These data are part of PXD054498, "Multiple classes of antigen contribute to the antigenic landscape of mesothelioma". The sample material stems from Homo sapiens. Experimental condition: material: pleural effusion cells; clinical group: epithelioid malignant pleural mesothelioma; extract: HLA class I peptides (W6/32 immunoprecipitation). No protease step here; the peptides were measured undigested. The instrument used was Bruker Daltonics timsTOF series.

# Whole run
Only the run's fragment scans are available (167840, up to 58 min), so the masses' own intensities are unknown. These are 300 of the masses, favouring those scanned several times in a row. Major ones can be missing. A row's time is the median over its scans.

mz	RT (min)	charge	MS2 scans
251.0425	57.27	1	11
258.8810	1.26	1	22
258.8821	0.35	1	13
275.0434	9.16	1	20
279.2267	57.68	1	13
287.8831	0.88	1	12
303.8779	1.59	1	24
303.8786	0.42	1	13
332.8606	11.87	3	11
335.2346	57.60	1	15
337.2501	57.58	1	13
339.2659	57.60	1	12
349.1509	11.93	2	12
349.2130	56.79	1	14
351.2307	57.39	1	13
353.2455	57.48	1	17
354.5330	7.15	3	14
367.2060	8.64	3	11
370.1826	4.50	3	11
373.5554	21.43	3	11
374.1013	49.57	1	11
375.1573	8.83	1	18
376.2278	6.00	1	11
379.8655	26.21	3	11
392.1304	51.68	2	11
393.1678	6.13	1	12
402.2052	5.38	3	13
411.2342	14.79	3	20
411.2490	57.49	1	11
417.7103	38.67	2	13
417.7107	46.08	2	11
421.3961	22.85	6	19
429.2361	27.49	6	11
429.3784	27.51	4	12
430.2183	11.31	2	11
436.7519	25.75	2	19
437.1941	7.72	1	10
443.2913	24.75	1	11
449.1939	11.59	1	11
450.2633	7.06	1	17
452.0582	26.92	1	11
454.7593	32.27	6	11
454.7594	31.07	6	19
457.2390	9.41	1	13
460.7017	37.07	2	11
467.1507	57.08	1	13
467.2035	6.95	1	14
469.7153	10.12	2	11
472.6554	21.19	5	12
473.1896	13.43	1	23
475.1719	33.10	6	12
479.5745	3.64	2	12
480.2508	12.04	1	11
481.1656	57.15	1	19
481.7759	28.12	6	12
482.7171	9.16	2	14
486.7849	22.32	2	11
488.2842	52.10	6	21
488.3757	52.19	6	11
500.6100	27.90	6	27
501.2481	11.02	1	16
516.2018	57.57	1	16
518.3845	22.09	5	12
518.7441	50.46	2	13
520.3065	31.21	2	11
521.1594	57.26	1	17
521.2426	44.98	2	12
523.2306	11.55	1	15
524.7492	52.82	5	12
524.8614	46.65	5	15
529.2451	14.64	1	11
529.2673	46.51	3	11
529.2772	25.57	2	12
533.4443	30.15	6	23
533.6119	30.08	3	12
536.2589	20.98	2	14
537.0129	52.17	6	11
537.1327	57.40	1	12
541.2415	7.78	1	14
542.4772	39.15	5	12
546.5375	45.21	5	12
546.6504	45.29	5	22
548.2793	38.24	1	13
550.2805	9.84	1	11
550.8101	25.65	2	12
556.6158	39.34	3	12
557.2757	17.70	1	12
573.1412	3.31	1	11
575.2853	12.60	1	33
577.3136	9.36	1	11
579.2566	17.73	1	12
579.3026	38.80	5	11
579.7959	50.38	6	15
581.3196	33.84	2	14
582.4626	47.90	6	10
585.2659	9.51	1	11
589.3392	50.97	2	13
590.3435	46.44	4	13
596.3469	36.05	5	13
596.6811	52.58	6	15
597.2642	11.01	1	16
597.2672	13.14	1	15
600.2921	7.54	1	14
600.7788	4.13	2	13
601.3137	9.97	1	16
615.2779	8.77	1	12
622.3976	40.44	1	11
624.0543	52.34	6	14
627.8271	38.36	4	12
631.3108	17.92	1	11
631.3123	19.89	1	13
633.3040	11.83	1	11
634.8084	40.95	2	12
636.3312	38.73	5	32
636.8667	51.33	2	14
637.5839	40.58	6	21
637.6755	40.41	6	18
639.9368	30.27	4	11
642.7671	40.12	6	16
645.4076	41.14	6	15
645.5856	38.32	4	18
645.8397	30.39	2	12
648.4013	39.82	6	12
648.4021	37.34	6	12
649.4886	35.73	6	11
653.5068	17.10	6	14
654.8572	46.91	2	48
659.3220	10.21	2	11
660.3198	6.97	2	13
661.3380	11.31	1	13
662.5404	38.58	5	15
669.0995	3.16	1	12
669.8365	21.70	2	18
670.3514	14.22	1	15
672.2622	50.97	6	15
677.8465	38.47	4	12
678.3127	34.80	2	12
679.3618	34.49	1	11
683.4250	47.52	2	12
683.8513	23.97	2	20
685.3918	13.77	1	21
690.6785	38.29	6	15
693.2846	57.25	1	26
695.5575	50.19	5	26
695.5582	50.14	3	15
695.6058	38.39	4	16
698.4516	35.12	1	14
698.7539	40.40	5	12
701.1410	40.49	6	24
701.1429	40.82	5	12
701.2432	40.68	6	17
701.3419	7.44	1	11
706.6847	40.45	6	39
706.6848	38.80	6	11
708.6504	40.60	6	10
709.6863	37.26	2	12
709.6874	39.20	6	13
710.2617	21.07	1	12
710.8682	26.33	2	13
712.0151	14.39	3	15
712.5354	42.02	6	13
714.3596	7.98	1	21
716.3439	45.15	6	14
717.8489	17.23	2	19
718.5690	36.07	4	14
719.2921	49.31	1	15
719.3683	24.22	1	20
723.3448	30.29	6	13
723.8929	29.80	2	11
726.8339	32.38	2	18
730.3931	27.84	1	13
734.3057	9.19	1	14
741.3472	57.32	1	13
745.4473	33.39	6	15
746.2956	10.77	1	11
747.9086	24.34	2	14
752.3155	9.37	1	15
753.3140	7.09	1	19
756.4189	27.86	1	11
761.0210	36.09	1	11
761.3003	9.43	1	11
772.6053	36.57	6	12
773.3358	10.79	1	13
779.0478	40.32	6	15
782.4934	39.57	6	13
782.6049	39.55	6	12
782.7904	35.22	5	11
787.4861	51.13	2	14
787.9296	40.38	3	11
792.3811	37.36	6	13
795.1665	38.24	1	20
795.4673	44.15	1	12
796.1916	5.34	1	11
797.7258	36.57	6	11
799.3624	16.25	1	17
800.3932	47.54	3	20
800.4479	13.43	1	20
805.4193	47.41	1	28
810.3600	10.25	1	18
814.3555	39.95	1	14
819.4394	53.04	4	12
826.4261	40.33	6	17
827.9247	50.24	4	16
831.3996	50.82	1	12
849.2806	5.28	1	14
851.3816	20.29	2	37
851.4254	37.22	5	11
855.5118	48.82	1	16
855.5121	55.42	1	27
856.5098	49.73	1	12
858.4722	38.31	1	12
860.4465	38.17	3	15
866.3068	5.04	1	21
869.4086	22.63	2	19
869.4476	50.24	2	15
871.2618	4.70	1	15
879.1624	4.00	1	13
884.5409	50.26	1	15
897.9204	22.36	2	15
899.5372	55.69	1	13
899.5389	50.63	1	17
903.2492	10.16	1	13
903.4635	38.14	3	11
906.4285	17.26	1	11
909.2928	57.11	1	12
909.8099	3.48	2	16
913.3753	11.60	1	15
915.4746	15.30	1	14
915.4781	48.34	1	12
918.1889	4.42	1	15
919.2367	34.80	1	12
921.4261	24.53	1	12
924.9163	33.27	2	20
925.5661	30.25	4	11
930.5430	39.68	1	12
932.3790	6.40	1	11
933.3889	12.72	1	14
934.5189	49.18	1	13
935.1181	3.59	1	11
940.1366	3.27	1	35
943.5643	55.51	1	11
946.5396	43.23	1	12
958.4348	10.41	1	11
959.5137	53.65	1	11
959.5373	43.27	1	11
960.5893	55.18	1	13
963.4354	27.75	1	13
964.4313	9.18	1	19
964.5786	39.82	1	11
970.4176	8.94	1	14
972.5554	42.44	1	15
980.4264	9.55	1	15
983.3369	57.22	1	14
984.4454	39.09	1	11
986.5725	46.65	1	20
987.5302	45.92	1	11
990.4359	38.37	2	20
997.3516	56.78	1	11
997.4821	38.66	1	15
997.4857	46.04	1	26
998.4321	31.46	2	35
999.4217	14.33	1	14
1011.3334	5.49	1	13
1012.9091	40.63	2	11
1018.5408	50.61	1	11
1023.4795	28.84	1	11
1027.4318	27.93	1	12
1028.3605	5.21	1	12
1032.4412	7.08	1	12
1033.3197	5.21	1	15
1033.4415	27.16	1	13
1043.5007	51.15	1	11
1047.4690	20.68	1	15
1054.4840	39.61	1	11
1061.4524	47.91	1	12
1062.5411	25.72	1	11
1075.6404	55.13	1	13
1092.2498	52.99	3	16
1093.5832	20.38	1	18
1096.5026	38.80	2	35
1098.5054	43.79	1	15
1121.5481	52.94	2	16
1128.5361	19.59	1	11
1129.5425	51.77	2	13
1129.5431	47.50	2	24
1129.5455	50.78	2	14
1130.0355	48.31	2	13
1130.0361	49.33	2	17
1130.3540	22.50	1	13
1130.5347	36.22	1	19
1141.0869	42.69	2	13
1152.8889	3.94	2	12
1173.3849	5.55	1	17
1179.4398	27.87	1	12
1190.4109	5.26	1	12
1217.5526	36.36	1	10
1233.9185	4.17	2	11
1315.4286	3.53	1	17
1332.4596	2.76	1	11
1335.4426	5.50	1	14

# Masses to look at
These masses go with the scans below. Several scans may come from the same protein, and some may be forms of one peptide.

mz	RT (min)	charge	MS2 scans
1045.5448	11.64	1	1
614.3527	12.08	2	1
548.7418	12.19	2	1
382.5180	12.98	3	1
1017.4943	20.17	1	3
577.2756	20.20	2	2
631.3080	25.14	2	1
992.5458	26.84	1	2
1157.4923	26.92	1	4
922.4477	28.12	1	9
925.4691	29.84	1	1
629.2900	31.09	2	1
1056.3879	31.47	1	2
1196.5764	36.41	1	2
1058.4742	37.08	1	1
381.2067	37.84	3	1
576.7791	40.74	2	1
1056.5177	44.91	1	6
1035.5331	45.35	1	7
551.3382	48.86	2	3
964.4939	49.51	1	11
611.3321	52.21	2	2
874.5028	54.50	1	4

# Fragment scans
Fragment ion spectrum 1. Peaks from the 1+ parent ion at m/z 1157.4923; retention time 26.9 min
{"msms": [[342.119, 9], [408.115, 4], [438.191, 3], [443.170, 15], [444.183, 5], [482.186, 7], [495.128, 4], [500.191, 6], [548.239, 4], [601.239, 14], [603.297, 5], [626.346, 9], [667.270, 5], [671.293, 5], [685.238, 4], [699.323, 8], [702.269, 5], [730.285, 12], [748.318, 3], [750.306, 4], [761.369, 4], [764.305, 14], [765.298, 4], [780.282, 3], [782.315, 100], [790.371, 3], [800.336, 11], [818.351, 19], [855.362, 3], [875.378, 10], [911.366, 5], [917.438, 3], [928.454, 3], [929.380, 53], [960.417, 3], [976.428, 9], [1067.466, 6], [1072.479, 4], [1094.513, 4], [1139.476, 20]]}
Assignments: 443.170 [PEDT internal]; 500.191 [PEDTG internal]; 601.239 [PEDTGT internal]; 764.305 [y7-H2O]; 765.298 [y7-H2O 13C]; 782.315 [y7]; 800.336 [b7-H2O]; 818.351 [b7]; 875.378 [b8]; 911.366 [y8-H2O]; 929.380 [y8]; 976.428 [b9]; 1139.476 [p-H2O]
Best match: EVFPEDTGTY
Match probability: 99%

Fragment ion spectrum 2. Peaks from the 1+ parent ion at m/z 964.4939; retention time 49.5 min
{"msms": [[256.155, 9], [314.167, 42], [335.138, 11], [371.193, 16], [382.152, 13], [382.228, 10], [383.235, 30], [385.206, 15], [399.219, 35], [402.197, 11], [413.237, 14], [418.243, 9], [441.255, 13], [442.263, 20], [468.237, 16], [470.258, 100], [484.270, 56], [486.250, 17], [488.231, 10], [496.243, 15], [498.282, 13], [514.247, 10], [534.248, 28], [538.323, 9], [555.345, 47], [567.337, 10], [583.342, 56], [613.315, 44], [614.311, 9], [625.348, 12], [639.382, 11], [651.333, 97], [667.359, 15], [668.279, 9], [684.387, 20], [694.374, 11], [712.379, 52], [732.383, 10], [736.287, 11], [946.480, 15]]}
Assignments: 314.167 [b3]; 382.152 [y3]; 399.219 [VGLE internal]; 413.237 [b4]; 442.263 [a5]; 470.258 [b5]; 534.248 [y5-H2O]; 555.345 [a6]; 583.342 [b6]; 651.333 [y6]; 684.387 [a7]; 694.374 [b7-H2O]; 712.379 [b7]; 732.383 [y7-H2O]; 946.480 [p-H2O]
Best match: DVVVGLESF
Match probability: 99%

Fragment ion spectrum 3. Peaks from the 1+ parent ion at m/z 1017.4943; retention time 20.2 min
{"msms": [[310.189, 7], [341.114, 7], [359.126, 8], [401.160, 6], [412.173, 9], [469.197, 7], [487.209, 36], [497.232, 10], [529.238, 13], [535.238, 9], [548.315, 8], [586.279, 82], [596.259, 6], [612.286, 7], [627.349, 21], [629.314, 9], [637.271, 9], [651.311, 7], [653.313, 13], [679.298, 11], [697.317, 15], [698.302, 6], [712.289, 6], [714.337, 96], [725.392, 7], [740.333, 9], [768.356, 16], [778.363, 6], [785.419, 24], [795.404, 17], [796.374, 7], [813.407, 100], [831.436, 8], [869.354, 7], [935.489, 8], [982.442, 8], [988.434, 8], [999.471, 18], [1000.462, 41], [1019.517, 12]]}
Assignments: 341.114 [b4-H2O]; 359.126 [b4]; 469.197 [b5-H2O]; 487.209 [b5]; 586.279 [b6]; 697.317 [b7-NH3]; 714.337 [b7]; 785.419 [a8]; 795.404 [b8-H2O]; 796.374 [b8-NH3]; 813.407 [b8]; 831.436 [y7]; 999.471 [p-H2O]; 1000.462 [p-NH3]
Best match: GEDGKVQVW
Match probability: 99%

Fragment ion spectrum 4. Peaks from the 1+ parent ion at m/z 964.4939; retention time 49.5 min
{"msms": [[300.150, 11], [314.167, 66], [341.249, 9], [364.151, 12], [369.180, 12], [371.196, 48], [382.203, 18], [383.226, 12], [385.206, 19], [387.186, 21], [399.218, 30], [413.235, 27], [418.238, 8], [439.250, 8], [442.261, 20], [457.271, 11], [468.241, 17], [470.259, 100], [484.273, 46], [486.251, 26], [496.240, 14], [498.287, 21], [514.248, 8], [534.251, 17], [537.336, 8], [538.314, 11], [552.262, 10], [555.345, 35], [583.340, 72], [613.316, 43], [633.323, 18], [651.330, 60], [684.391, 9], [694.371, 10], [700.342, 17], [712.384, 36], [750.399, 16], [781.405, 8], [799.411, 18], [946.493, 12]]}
The same precursor as scan 2 and at about the same time. The peaks in common include scan 2's b3, b4, b5, b6, b7 and y6.
Assignments: 300.150 [GLE internal]; 314.167 [b3]; 364.151 [y3-H2O]; 387.186 [GLES internal]; 399.218 [VGLE internal]; 413.235 [b4]; 442.261 [a5]; 470.259 [b5]; 534.251 [y5-H2O]; 552.262 [y5]; 555.345 [a6]; 583.340 [b6]; 633.323 [y6-H2O]; 651.330 [y6]; 684.391 [a7]; 694.371 [b7-H2O]; 712.384 [b7]; 750.399 [y7]; 781.405 [b8-H2O]; 799.411 [b8]; 946.493 [p-H2O]
Best match: DVVVGLESF
Match probability: 99%

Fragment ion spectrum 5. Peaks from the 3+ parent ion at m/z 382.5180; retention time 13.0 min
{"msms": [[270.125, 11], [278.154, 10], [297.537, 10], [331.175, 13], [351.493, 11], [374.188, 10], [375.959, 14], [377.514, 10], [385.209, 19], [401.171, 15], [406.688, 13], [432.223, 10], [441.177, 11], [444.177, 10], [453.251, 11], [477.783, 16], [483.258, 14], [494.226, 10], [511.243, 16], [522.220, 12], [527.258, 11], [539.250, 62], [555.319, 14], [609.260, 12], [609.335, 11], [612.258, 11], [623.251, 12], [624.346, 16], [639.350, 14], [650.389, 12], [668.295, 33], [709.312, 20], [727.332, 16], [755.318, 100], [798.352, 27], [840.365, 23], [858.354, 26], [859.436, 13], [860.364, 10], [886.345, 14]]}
Assignments: 270.125 [b4^2]; 374.188 [a3]; 511.243 [a4]; 522.220 [b4-NH3]; 539.250 [b4]; 668.295 [b5]; 727.332 [y6-NH3]; 755.318 [b6]; 858.354 [y7-NH3]; 886.345 [b7]
Best match: NRMHESMKL
Match probability: 85%

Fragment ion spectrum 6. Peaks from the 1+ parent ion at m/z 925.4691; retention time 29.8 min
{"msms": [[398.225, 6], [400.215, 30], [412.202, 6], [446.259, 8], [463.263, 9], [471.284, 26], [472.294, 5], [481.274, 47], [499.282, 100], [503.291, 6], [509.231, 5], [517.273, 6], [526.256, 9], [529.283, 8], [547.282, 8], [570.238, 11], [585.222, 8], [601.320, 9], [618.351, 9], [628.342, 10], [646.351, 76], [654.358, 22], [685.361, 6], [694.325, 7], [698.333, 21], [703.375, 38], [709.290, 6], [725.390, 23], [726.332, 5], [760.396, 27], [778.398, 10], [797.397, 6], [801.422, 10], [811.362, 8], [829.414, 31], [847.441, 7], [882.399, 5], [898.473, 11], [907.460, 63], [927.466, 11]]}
Assignments: 400.215 [b4]; 471.284 [a5]; 472.294 [a5 13C]; 481.274 [b5-H2O]; 499.282 [b5]; 526.256 [y5]; 618.351 [a6]; 628.342 [b6-H2O]; 646.351 [b6]; 654.358 [y6]; 685.361 [b7-H2O]; 703.375 [b7]; 725.390 [y7]; 760.396 [b8]; 907.460 [p-H2O]
Best match: EAAKVFGGF
Match probability: 99%

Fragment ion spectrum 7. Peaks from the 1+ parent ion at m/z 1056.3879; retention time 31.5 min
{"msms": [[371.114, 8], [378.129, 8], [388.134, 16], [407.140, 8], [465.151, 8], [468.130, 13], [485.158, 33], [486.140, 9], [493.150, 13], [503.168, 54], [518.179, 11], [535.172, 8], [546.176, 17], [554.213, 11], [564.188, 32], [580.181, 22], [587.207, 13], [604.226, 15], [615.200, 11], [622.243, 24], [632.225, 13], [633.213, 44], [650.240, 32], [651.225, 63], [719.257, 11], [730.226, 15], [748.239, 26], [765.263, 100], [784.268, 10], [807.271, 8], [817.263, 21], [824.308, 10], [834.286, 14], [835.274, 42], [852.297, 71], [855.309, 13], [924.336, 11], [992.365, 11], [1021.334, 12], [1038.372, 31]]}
Assignments: 371.114 [b4-NH3]; 378.129 [DDF internal]; 388.134 [b4]; 407.140 [y3]; 465.151 [DFDS internal]; 485.158 [b5-H2O]; 486.140 [b5-NH3]; 493.150 [DDFD internal]; 503.168 [b5]; 554.213 [y4]; 622.243 [a6]; 632.225 [b6-H2O]; 633.213 [b6-NH3]; 650.240 [b6]; 651.225 [y5-H2O]; 748.239 [b7-NH3]; 765.263 [b7]; 784.268 [y6]; 824.308 [a8]; 834.286 [b8-H2O]; 835.274 [b8-NH3]; 852.297 [b8]; 855.309 [y7]; 924.336 [y8-H2O]; 1038.372 [p-H2O]
Best match: NSADDFDSW
Match probability: 99%

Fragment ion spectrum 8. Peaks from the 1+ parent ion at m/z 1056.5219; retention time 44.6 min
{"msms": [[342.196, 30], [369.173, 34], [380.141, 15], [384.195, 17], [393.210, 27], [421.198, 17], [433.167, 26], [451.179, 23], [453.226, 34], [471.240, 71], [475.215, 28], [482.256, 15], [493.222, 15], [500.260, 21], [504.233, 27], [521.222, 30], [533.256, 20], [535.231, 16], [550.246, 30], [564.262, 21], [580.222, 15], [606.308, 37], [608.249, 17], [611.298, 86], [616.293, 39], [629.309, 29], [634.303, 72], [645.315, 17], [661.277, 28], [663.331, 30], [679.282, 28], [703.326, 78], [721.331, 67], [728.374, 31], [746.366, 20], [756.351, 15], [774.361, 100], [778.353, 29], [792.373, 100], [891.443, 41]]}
Assignments: 342.196 [b3]; 380.141 [EYS internal]; 421.198 [YSAV internal]; 451.179 [EYSA internal]; 453.226 [b4-H2O]; 471.240 [b4]; 493.222 [IEYS internal]; 606.308 [a5]; 616.293 [b5-H2O]; 634.303 [b5]; 703.326 [b6-H2O]; 721.331 [b6]; 774.361 [b7-H2O]; 792.373 [b7]; 891.443 [b8]
Best match: EVIEYSAVF
Match probability: 99%

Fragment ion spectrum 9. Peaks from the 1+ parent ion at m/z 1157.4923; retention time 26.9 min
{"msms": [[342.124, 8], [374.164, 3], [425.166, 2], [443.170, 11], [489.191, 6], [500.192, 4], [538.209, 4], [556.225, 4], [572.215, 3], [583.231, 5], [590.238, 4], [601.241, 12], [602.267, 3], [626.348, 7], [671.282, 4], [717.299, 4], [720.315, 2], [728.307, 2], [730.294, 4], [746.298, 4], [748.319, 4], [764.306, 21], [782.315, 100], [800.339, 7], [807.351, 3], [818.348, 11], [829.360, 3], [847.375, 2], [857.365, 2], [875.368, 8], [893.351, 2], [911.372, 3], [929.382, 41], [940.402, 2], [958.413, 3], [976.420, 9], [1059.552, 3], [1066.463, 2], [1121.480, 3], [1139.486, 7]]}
Same precursor as scan 1 and at about the same time. Recurring here: scan 1's b7, b8, b9, y7 and y8.
Assignments: 342.124 [PED internal]; 374.164 [FPE internal]; 443.170 [PEDT internal]; 489.191 [FPED internal]; 500.192 [PEDTG internal]; 538.209 [y5-H2O]; 556.225 [y5]; 601.241 [PEDTGT internal]; 602.267 [b5]; 717.299 [b6]; 764.306 [y7-H2O]; 782.315 [y7]; 800.339 [b7-H2O]; 818.348 [b7]; 847.375 [a8]; 857.365 [b8-H2O]; 875.368 [b8]; 911.372 [y8-H2O]; 929.382 [y8]; 958.413 [b9-H2O]; 976.420 [b9]; 1139.486 [p-H2O]
Best match: EVFPEDTGTY
Match probability: 99%

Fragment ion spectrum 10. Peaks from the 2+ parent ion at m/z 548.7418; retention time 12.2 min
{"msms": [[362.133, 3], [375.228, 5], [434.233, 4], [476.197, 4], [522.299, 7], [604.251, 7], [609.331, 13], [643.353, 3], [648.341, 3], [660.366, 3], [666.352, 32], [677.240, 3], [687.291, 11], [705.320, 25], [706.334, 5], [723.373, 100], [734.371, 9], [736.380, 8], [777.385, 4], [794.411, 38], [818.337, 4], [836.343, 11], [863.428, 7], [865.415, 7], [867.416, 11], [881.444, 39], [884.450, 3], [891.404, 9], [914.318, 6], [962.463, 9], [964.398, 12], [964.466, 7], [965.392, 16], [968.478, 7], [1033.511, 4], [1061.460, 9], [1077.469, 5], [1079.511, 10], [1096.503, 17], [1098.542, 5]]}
Assignments: 476.197 [b4]; 604.251 [b5]; 687.291 [b6-H2O]; 705.320 [b6]; 706.334 [b6 13C]; 818.337 [b7-H2O]; 836.343 [b7]; 964.398 [y8-H2O]; 965.392 [b8]
Best match: NHSHQTMEL
Match probability: 90%
Probable second peptide in the scan: MPMSNVGTTR [z=2] - 434.233 [y4]; 734.371 [y7]; 865.415 [y8]; 962.463 [y9]

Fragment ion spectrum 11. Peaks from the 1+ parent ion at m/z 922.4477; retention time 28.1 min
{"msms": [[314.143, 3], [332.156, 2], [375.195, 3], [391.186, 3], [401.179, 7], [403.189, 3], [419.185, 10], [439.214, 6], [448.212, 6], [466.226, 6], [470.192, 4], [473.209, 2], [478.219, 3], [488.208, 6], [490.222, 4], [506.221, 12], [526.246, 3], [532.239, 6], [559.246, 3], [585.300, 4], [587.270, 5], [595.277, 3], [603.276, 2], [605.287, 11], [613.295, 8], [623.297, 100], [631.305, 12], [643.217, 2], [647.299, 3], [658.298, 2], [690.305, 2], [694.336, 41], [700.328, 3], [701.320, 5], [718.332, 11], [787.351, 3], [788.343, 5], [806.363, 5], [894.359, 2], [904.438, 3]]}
Assignments: 314.143 [PSF-H2O internal]; 332.156 [PSF internal]; 403.189 [APSF internal]; 419.185 [PSFS internal]; 439.214 [y4]; 466.226 [b5-H2O]; 506.221 [PSFSS internal]; 526.246 [y5]; 605.287 [y6-H2O]; 613.295 [b6-H2O]; 623.297 [y6]; 631.305 [b6]; 694.336 [y7]; 700.328 [b7-H2O]; 718.332 [b7]; 787.351 [b8-H2O]; 904.438 [p-H2O]
Best match: EVAPSFSSV
Match probability: 99%

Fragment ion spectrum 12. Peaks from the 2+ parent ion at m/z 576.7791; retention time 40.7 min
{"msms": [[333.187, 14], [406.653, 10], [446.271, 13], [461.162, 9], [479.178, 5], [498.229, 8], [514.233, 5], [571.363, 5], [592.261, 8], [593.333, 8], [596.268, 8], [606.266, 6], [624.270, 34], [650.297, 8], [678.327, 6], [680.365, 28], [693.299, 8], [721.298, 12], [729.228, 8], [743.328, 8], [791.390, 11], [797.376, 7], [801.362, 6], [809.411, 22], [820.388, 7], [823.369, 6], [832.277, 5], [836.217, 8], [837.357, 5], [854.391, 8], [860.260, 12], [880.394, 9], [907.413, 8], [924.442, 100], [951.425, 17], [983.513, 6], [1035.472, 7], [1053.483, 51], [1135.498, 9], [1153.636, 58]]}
Assignments: 333.187 [y2]; 446.271 [y3]; 479.178 [DESF internal]; 593.333 [y4]; 680.365 [y5]; 791.390 [y6-H2O]; 809.411 [y6]; 820.388 [b7]; 907.413 [y7-NH3]; 924.442 [y7]; 1035.472 [y8-H2O]; 1053.483 [y8]
Best match: VEDESFLKW
Match probability: 99%

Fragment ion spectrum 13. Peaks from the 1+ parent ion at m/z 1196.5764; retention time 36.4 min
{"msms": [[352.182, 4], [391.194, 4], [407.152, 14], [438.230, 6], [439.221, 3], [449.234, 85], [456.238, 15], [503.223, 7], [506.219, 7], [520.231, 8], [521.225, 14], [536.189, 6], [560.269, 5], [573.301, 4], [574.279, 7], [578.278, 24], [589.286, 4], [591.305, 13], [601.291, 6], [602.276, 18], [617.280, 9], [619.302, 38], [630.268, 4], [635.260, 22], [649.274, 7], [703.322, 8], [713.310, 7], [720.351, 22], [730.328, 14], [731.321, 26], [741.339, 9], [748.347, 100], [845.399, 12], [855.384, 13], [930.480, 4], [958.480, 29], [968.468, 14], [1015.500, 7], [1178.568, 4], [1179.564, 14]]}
Assignments: 352.182 [y3]; 391.194 [INY internal]; 407.152 [NYE internal]; 449.234 [y4]; 456.238 [b4]; 520.231 [INYE internal]; 560.269 [y5-H2O]; 578.278 [y5]; 591.305 [a5]; 601.291 [b5-H2O]; 602.276 [b5-NH3]; 619.302 [b5]; 720.351 [a6]; 730.328 [b6-H2O]; 731.321 [b6-NH3]; 741.339 [y6]; 748.347 [b6]; 845.399 [b7]; 855.384 [y7]; 930.480 [a8]; 958.480 [b8]; 968.468 [y8]; 1015.500 [b9]; 1178.568 [p-H2O]; 1179.564 [p-NH3]
Best match: EVINYEPIGY
Match probability: 99%

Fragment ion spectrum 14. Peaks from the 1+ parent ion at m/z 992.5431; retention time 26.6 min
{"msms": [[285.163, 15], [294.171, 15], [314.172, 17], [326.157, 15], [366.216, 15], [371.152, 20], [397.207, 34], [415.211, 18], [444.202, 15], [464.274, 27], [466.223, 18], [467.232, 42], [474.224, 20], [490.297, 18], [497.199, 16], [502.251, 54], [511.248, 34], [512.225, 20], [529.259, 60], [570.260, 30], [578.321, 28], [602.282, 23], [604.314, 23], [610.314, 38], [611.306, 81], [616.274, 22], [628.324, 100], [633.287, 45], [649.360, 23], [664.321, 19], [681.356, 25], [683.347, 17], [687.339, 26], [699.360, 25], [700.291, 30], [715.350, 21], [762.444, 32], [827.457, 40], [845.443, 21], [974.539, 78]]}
Assignments: 294.171 [y2]; 397.207 [b4-H2O]; 415.211 [b4]; 464.274 [y4]; 511.248 [b5-H2O]; 512.225 [b5-NH3]; 529.259 [b5]; 578.321 [y5]; 610.314 [b6-H2O]; 611.306 [b6-NH3]; 628.324 [b6]; 649.360 [y6]; 681.356 [b7-H2O]; 699.360 [b7]; 762.444 [y7]; 827.457 [b8]; 974.539 [p-H2O]
Best match: ETIANVAKF
Match probability: 99%
Probable second peptide in the scan: ETGTLMVLK [z=1] - 490.297 [y4]; 502.251 [b5]; 633.287 [b6]; 845.443 [b8]

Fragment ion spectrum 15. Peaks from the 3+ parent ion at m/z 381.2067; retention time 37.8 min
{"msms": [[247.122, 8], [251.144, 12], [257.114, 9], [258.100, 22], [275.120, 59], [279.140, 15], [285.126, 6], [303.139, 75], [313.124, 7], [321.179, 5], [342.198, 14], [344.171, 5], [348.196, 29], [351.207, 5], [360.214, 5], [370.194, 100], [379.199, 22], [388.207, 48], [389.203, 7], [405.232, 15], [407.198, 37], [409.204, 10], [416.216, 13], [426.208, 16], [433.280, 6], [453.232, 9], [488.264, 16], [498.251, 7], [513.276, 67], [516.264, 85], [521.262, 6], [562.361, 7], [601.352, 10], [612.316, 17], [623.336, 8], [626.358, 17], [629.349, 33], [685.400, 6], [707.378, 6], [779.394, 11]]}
Assignments: 247.122 [a2]; 251.144 [HL internal]; 257.114 [b2-H2O]; 275.120 [b2]; 285.126 [y2-H2O]; 303.139 [y2]; 348.196 [PIH internal]; 360.214 [a3]; 370.194 [b3-H2O]; 379.199 [HLQ internal]; 388.207 [b3]; 416.216 [y3]; 488.264 [a4]; 498.251 [b4-H2O]; 513.276 [y4]; 516.264 [b4]; 601.352 [a5]; 612.316 [b5-NH3]; 626.358 [y5]; 629.349 [b5]
Best match: HHLQIPIHF
Match probability: 90%

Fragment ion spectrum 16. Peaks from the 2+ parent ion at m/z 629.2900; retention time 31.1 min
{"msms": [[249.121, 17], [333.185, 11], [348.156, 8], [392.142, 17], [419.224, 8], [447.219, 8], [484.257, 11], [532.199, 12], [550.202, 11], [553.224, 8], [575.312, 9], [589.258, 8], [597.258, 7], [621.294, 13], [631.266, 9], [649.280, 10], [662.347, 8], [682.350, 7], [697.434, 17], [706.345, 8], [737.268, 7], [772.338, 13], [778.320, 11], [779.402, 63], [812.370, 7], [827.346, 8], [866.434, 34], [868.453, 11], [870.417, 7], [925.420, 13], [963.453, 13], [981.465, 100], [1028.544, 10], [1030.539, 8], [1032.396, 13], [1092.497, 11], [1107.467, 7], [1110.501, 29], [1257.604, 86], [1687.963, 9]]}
Assignments: 249.121 [a2]; 348.156 [PSY internal]; 392.142 [b3]; 447.219 [PSYV internal]; 575.312 [PSYVK internal]; 682.350 [y5]; 779.402 [y6]; 866.434 [y7]; 963.453 [y8-H2O]; 981.465 [y8]; 1092.497 [y9-H2O]; 1110.501 [y9]
Best match: FEDSPSYVKW
Match probability: 99%

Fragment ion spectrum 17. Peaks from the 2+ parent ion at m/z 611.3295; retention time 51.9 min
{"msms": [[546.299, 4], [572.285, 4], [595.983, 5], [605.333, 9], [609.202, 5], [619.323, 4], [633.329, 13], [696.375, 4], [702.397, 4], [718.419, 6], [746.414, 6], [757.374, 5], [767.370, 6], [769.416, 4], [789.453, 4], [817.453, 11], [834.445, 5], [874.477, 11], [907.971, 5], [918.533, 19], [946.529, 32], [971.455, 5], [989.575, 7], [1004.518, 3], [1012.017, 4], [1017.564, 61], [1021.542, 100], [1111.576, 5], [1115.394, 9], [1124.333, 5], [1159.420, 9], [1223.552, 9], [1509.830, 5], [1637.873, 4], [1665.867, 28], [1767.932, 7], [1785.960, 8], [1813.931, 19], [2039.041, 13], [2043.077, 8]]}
Assignments: 546.299 [FERI internal]; 605.333 [a5]; 633.329 [b5]; 718.419 [a6]; 746.414 [b6]; 874.477 [y7]; 918.533 [a8]; 946.529 [b8]; 989.575 [a9]; 1004.518 [y8-NH3]; 1017.564 [b9]; 1021.542 [y8]
Best match: TVFERISLAW
Match probability: 99%

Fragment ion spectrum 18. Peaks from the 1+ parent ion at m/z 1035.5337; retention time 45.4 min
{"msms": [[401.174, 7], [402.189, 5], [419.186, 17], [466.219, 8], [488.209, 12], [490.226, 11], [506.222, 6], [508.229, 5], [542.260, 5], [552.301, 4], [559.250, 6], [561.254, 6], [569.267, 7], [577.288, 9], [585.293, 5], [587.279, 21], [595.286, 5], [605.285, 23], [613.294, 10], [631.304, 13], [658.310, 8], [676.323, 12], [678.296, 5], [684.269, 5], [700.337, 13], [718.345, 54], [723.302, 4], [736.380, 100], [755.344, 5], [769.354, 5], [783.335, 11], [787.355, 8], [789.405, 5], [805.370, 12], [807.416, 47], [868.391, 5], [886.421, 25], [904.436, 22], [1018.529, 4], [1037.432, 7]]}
Compared with scan 11, this peptide measures about 113.09 Da heavier. Recurring here: that scan's b6 and b7. Shifted by that mass: scan 11's y4 to 552.301 (y5 here), y6 to 736.380 (y7 here), y7 to 807.416 (y8 here).
Assignments: 419.186 [PSFS internal]; 466.219 [b5-H2O]; 506.222 [PSFSS internal]; 552.301 [y5]; 605.285 [PSFSSV internal]; 613.294 [b6-H2O]; 631.304 [b6]; 700.337 [b7-H2O]; 718.345 [b7]; 736.380 [y7]; 787.355 [b8-H2O]; 789.405 [y8-H2O]; 805.370 [b8]; 807.416 [y8]; 886.421 [b9-H2O]; 904.436 [b9]
Best match: EVAPSFSSVL
Match probability: 99%

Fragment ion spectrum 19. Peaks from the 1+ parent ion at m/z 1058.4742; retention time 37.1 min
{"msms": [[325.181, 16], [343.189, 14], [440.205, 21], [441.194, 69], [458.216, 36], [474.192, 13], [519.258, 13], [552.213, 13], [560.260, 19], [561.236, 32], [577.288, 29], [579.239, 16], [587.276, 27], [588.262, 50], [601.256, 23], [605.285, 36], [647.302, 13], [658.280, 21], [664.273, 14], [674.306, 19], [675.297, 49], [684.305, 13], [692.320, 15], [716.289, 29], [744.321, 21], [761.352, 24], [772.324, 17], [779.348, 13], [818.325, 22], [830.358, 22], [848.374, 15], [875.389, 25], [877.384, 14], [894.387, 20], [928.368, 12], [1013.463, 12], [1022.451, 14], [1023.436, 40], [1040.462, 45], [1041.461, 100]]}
Assignments: 343.189 [b3]; 440.205 [b4-H2O]; 441.194 [b4-NH3]; 458.216 [b4]; 577.288 [a5]; 587.276 [b5-H2O]; 588.262 [b5-NH3]; 601.256 [y5]; 605.285 [b5]; 674.306 [b6-H2O]; 675.297 [b6-NH3]; 692.320 [b6]; 716.289 [y6]; 761.352 [b7-H2O]; 779.348 [b7]; 875.389 [b8-H2O]; 1040.462 [p-H2O]; 1041.461 [p-NH3]
Best match: QTIDFSSNF
Match probability: 99%

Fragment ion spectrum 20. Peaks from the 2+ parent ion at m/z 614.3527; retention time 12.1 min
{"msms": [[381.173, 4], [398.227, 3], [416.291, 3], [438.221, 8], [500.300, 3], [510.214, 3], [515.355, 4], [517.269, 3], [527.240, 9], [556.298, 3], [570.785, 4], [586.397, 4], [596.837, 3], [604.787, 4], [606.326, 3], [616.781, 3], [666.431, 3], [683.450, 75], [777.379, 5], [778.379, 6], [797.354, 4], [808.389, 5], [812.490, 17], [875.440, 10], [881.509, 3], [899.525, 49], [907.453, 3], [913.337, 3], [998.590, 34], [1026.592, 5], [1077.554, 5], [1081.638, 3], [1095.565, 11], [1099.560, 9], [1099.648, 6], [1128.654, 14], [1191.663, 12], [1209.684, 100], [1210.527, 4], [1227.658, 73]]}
Assignments: 416.291 [y3]; 515.355 [y4]; 527.240 [b5-H2O]; 586.397 [y5]; 666.431 [y6-NH3]; 683.450 [y6]; 812.490 [y7]; 881.509 [y8-H2O]; 899.525 [y8]; 998.590 [y9]; 1081.638 [y10-H2O]; 1099.648 [y10]
Best match: QTVSEPAVIKR
Match probability: 99%

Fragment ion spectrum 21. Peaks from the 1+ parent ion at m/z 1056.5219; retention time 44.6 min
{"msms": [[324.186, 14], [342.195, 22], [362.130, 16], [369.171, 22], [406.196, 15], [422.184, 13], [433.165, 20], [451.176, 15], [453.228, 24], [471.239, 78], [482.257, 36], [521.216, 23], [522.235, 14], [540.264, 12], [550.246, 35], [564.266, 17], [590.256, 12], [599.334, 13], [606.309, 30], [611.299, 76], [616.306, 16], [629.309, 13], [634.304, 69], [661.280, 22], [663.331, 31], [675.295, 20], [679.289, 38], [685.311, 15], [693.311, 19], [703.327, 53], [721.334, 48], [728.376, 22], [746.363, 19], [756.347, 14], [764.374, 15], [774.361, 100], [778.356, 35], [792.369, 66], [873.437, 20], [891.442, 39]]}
The same precursor as scan 8 and at about the same time. Recurring here: that scan's b3, b4, b5, b6, b7 and b8.
Assignments: 342.195 [b3]; 406.196 [IEY internal]; 451.176 [EYSA internal]; 453.228 [b4-H2O]; 471.239 [b4]; 606.309 [a5]; 634.304 [b5]; 703.327 [b6-H2O]; 721.334 [b6]; 764.374 [a7]; 774.361 [b7-H2O]; 792.369 [b7]; 873.437 [b8-H2O]; 891.442 [b8]
Best match: EVIEYSAVF
Match probability: 99%

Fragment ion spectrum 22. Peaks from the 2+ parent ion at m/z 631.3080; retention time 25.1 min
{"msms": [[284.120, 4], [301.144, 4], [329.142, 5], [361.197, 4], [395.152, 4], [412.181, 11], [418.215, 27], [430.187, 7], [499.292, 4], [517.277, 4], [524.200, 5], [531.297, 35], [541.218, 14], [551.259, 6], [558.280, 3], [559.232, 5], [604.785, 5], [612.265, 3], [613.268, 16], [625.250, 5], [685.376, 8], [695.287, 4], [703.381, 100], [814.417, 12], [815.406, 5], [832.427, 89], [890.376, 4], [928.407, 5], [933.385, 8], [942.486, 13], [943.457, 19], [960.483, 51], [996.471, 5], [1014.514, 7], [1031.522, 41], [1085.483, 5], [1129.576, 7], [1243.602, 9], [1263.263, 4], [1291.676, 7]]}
Assignments: 284.120 [b3-H2O]; 301.144 [TAQ internal]; 329.142 [AQE internal]; 361.197 [y2]; 412.181 [b4-H2O]; 418.215 [y3]; 430.187 [b4]; 531.297 [y4]; 541.218 [b5-H2O]; 558.280 [y10-NH3^2]; 559.232 [b5]; 612.265 [b6-H2O]; 685.376 [y6-H2O]; 703.381 [y6]; 814.417 [y7-H2O]; 815.406 [y7-NH3]; 832.427 [y7]; 942.486 [y8-H2O]; 943.457 [y8-NH3]; 960.483 [y8]; 1014.514 [y9-NH3]; 1031.522 [y9]
Best match: ETAQEATLGRW
Match probability: 99%

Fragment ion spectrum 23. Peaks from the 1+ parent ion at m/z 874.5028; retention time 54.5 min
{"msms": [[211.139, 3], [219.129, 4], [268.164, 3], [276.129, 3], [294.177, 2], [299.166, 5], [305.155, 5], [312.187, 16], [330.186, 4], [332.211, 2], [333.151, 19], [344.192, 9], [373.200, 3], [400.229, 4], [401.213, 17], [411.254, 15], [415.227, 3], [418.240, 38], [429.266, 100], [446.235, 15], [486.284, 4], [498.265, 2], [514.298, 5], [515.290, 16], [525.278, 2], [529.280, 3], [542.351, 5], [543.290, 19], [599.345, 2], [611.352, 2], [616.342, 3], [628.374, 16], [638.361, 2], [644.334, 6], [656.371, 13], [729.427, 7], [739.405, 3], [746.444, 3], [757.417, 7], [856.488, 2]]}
Assignments: 211.139 [LP internal]; 219.129 [y2]; 268.164 [GLP internal]; 276.129 [b3]; 294.177 [PIT-H2O internal]; 305.155 [a4]; 312.187 [PIT internal]; 332.211 [y3]; 333.151 [b4]; 411.254 [y4-H2O]; 415.227 [FGLP internal]; 418.240 [a5]; 429.266 [y4]; 446.235 [b5]; 515.290 [a6]; 525.278 [b6-H2O]; 542.351 [y5]; 543.290 [b6]; 628.374 [a7]; 638.361 [b7-H2O]; 656.371 [b7]; 729.427 [a8]; 739.405 [b8-H2O]; 746.444 [y7]; 757.417 [b8]; 856.488 [p-H2O]
Best match: GAFGLPITV
Match probability: 99%

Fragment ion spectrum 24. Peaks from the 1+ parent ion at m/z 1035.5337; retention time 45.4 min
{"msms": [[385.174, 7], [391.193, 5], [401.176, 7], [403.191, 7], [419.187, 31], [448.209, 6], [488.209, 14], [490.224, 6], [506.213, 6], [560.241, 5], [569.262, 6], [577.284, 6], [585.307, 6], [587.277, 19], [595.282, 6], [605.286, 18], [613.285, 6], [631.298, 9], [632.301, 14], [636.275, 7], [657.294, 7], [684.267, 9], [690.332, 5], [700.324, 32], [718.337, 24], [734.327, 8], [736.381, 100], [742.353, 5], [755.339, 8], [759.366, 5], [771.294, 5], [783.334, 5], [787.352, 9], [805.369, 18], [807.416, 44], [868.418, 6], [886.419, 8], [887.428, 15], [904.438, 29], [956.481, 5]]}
The same precursor as scan 18 and at about the same time. Shared peaks include scan 18's b6, b7, b8, b9, y7 and y8.
Assignments: 403.191 [APSF internal]; 419.187 [PSFS internal]; 506.213 [PSFSS internal]; 605.286 [PSFSSV internal]; 613.285 [b6-H2O]; 631.298 [b6]; 690.332 [a7]; 700.324 [b7-H2O]; 718.337 [b7]; 736.381 [y7]; 787.352 [b8-H2O]; 805.369 [b8]; 807.416 [y8]; 886.419 [b9-H2O]; 904.438 [b9]
Best match: EVAPSFSSVL
Match probability: 99%

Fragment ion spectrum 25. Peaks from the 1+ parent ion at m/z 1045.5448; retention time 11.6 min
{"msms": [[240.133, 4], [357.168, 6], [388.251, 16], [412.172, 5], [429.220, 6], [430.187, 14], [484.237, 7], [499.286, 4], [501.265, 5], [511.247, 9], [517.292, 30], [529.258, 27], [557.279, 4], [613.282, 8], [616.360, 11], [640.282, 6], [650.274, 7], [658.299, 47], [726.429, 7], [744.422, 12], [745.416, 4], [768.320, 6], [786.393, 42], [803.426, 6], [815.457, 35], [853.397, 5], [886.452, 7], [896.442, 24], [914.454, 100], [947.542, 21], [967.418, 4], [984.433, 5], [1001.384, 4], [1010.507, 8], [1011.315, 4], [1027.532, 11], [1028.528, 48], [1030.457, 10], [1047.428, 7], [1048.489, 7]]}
Assignments: 357.168 [QVE internal]; 388.251 [y3]; 412.172 [b4-H2O]; 430.187 [b4]; 499.286 [y4-H2O]; 501.265 [a5]; 511.247 [b5-H2O]; 517.292 [y4]; 529.258 [b5]; 616.360 [y5]; 640.282 [b6-H2O]; 658.299 [b6]; 744.422 [y6]; 745.416 [y6 13C]; 786.393 [b7]; 815.457 [y7]; 886.452 [a8]; 896.442 [b8-H2O]; 914.454 [b8]; 1027.532 [p-H2O]; 1028.528 [p-NH3]
Best match: TEAQVEKQL
Match probability: 99%

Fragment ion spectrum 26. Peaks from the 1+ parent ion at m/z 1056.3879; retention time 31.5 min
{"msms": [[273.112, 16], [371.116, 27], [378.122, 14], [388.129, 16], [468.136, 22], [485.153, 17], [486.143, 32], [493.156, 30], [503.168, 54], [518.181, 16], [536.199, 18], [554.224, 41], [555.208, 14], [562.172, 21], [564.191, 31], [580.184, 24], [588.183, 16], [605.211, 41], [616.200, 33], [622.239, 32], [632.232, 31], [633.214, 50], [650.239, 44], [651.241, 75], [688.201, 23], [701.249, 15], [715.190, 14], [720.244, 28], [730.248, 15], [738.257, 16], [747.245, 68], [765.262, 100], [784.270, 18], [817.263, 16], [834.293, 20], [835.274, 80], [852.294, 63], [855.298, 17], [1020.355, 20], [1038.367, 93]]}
The same precursor as scan 7 and at about the same time. The peaks in common include scan 7's b5, b6, b7, b8, y4, y6 and y7.
Assignments: 273.112 [b3]; 371.116 [b4-NH3]; 378.122 [DDF internal]; 485.153 [b5-H2O]; 486.143 [b5-NH3]; 493.156 [DDFD internal]; 503.168 [b5]; 536.199 [y4-H2O]; 554.224 [y4]; 622.239 [a6]; 632.232 [b6-H2O]; 633.214 [b6-NH3]; 650.239 [b6]; 651.241 [y5-H2O]; 747.245 [b7-H2O]; 765.262 [b7]; 784.270 [y6]; 834.293 [b8-H2O]; 835.274 [b8-NH3]; 852.294 [b8]; 855.298 [y7]; 1038.367 [p-H2O]
Best match: NSADDFDSW
Match probability: 99%

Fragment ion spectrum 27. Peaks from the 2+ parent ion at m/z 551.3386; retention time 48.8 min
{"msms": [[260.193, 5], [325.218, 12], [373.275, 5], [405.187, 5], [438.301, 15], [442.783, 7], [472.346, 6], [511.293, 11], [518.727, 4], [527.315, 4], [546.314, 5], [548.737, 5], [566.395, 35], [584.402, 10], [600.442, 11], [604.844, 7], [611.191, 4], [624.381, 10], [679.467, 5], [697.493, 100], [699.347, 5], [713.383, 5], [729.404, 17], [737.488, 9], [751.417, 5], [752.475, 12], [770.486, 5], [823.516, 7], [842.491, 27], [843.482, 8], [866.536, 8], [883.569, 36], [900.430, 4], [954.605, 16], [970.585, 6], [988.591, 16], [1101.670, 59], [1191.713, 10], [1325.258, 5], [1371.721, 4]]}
Assignments: 260.193 [y2]; 325.218 [PKV internal]; 373.275 [y3]; 405.187 [b3]; 438.301 [PKVL internal]; 472.346 [y4]; 511.293 [WPKV internal]; 566.395 [PKVLK internal]; 600.442 [y5]; 697.493 [y6]; 729.404 [b6]; 842.491 [b7]; 843.482 [b7 13C]; 866.536 [y7-NH3]; 883.569 [y7]; 954.605 [y8]; 970.585 [b8]; 1101.670 [p]
Best match: FAWPKVLKI
Match probability: 99%

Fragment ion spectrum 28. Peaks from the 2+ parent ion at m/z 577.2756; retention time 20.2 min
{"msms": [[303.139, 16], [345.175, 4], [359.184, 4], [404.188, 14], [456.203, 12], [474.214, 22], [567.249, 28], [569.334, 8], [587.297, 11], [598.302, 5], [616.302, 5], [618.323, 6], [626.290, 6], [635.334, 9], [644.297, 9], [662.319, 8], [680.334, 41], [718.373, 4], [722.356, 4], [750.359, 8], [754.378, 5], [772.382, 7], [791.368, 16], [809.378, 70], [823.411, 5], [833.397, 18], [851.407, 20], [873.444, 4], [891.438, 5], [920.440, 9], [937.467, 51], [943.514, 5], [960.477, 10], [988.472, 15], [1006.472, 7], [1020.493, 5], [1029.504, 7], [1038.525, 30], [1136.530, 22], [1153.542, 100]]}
Assignments: 303.139 [y2]; 345.175 [b3]; 359.184 [TKE internal]; 404.188 [y3]; 456.203 [b4-H2O]; 474.214 [b4]; 567.249 [y4]; 587.297 [b5]; 662.319 [y5-H2O]; 680.334 [y5]; 722.356 [a6]; 750.359 [b6]; 791.368 [y6-H2O]; 809.378 [y6]; 823.411 [a7]; 833.397 [b7-H2O]; 851.407 [b7]; 920.440 [y7-NH3]; 937.467 [y7]; 960.477 [a8]; 988.472 [b8]; 1038.525 [y8]; 1153.542 [p]
Best match: DTKEIYTHF
Match probability: 99%

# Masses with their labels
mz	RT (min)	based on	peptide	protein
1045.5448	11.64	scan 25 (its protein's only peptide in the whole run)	TEAQVEKQL	CTTNBP2NL (rests on one peptide)
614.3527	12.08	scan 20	QTVSEPAVIKR	HBS1L
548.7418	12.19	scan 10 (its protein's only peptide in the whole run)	NHSHQTMEL	RNF19A (rests on one peptide)
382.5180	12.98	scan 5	NRMHESMKL	GNAI3 (or a close relative)
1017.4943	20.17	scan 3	GEDGKVQVW	TEP1
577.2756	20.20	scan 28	DTKEIYTHF	GNAI3 (or a close relative)
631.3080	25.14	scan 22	ETAQEATLGRW	TEP1
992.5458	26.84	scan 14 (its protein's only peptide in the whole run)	ETIANVAKF	ODAD2 (rests on one peptide)
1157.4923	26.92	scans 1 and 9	EVFPEDTGTY	MYLK
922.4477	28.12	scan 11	EVAPSFSSV	MYLK
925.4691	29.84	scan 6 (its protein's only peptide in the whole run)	EAAKVFGGF	HES1 (rests on one peptide)
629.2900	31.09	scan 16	FEDSPSYVKW	SMARCA5
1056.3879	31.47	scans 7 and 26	NSADDFDSW	SMARCA5 (or a close relative)
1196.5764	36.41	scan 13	EVINYEPIGY	MYLK
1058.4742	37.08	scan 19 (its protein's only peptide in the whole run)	QTIDFSSNF	EPC2 (rests on one peptide)
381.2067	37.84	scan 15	HHLQIPIHF	GSTK1
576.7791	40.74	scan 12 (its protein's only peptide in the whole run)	VEDESFLKW	HAUS3 (rests on one peptide)
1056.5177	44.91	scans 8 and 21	EVIEYSAVF	SMARCA5
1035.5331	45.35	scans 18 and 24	EVAPSFSSVL	MYLK
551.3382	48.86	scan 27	FAWPKVLKI	EPB41L3
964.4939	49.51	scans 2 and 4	DVVVGLESF	ELP4
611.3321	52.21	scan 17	TVFERISLAW	MIOS
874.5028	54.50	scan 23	GAFGLPITV	GSTK1

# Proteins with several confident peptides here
- Scans 1, 9, 11, 13, 18 and 24: 4 peptides of Myosin light chain kinase, smooth muscle (MYLK, Q15746). These scans cover residues 511-520, 684-693 and 1631-1640 of its 1914 residues.
- Scans 3 and 22: 2 peptides of Telomerase protein component 1 (TEP1, Q99973). These scans cover residues 182-192 and 1903-1911 of its 2627 residues.
- Scans 5 and 28: 2 peptides of Guanine nucleotide-binding protein G(i) subunit alpha-3 (GNAI3, P08754). These scans cover residues 241-249 and 315-323 of its 354 residues. Each could also come from a close relative.
- Scans 7, 8, 16, 21 and 26: 3 peptides of SWI/SNF-related matrix-associated actin-dependent regulator of chromatin subfamily A member 5 (SMARCA5, O60264). These scans cover residues 168-177, 360-368 and 879-887 of its 1052 residues. 1 of the peptides could also come from a close relative.
- Scans 15 and 23: 2 peptides of Glutathione S-transferase kappa 1 (GSTK1, Q9Y2Q3). These scans cover residues 75-83 and 179-187 of its 226 residues.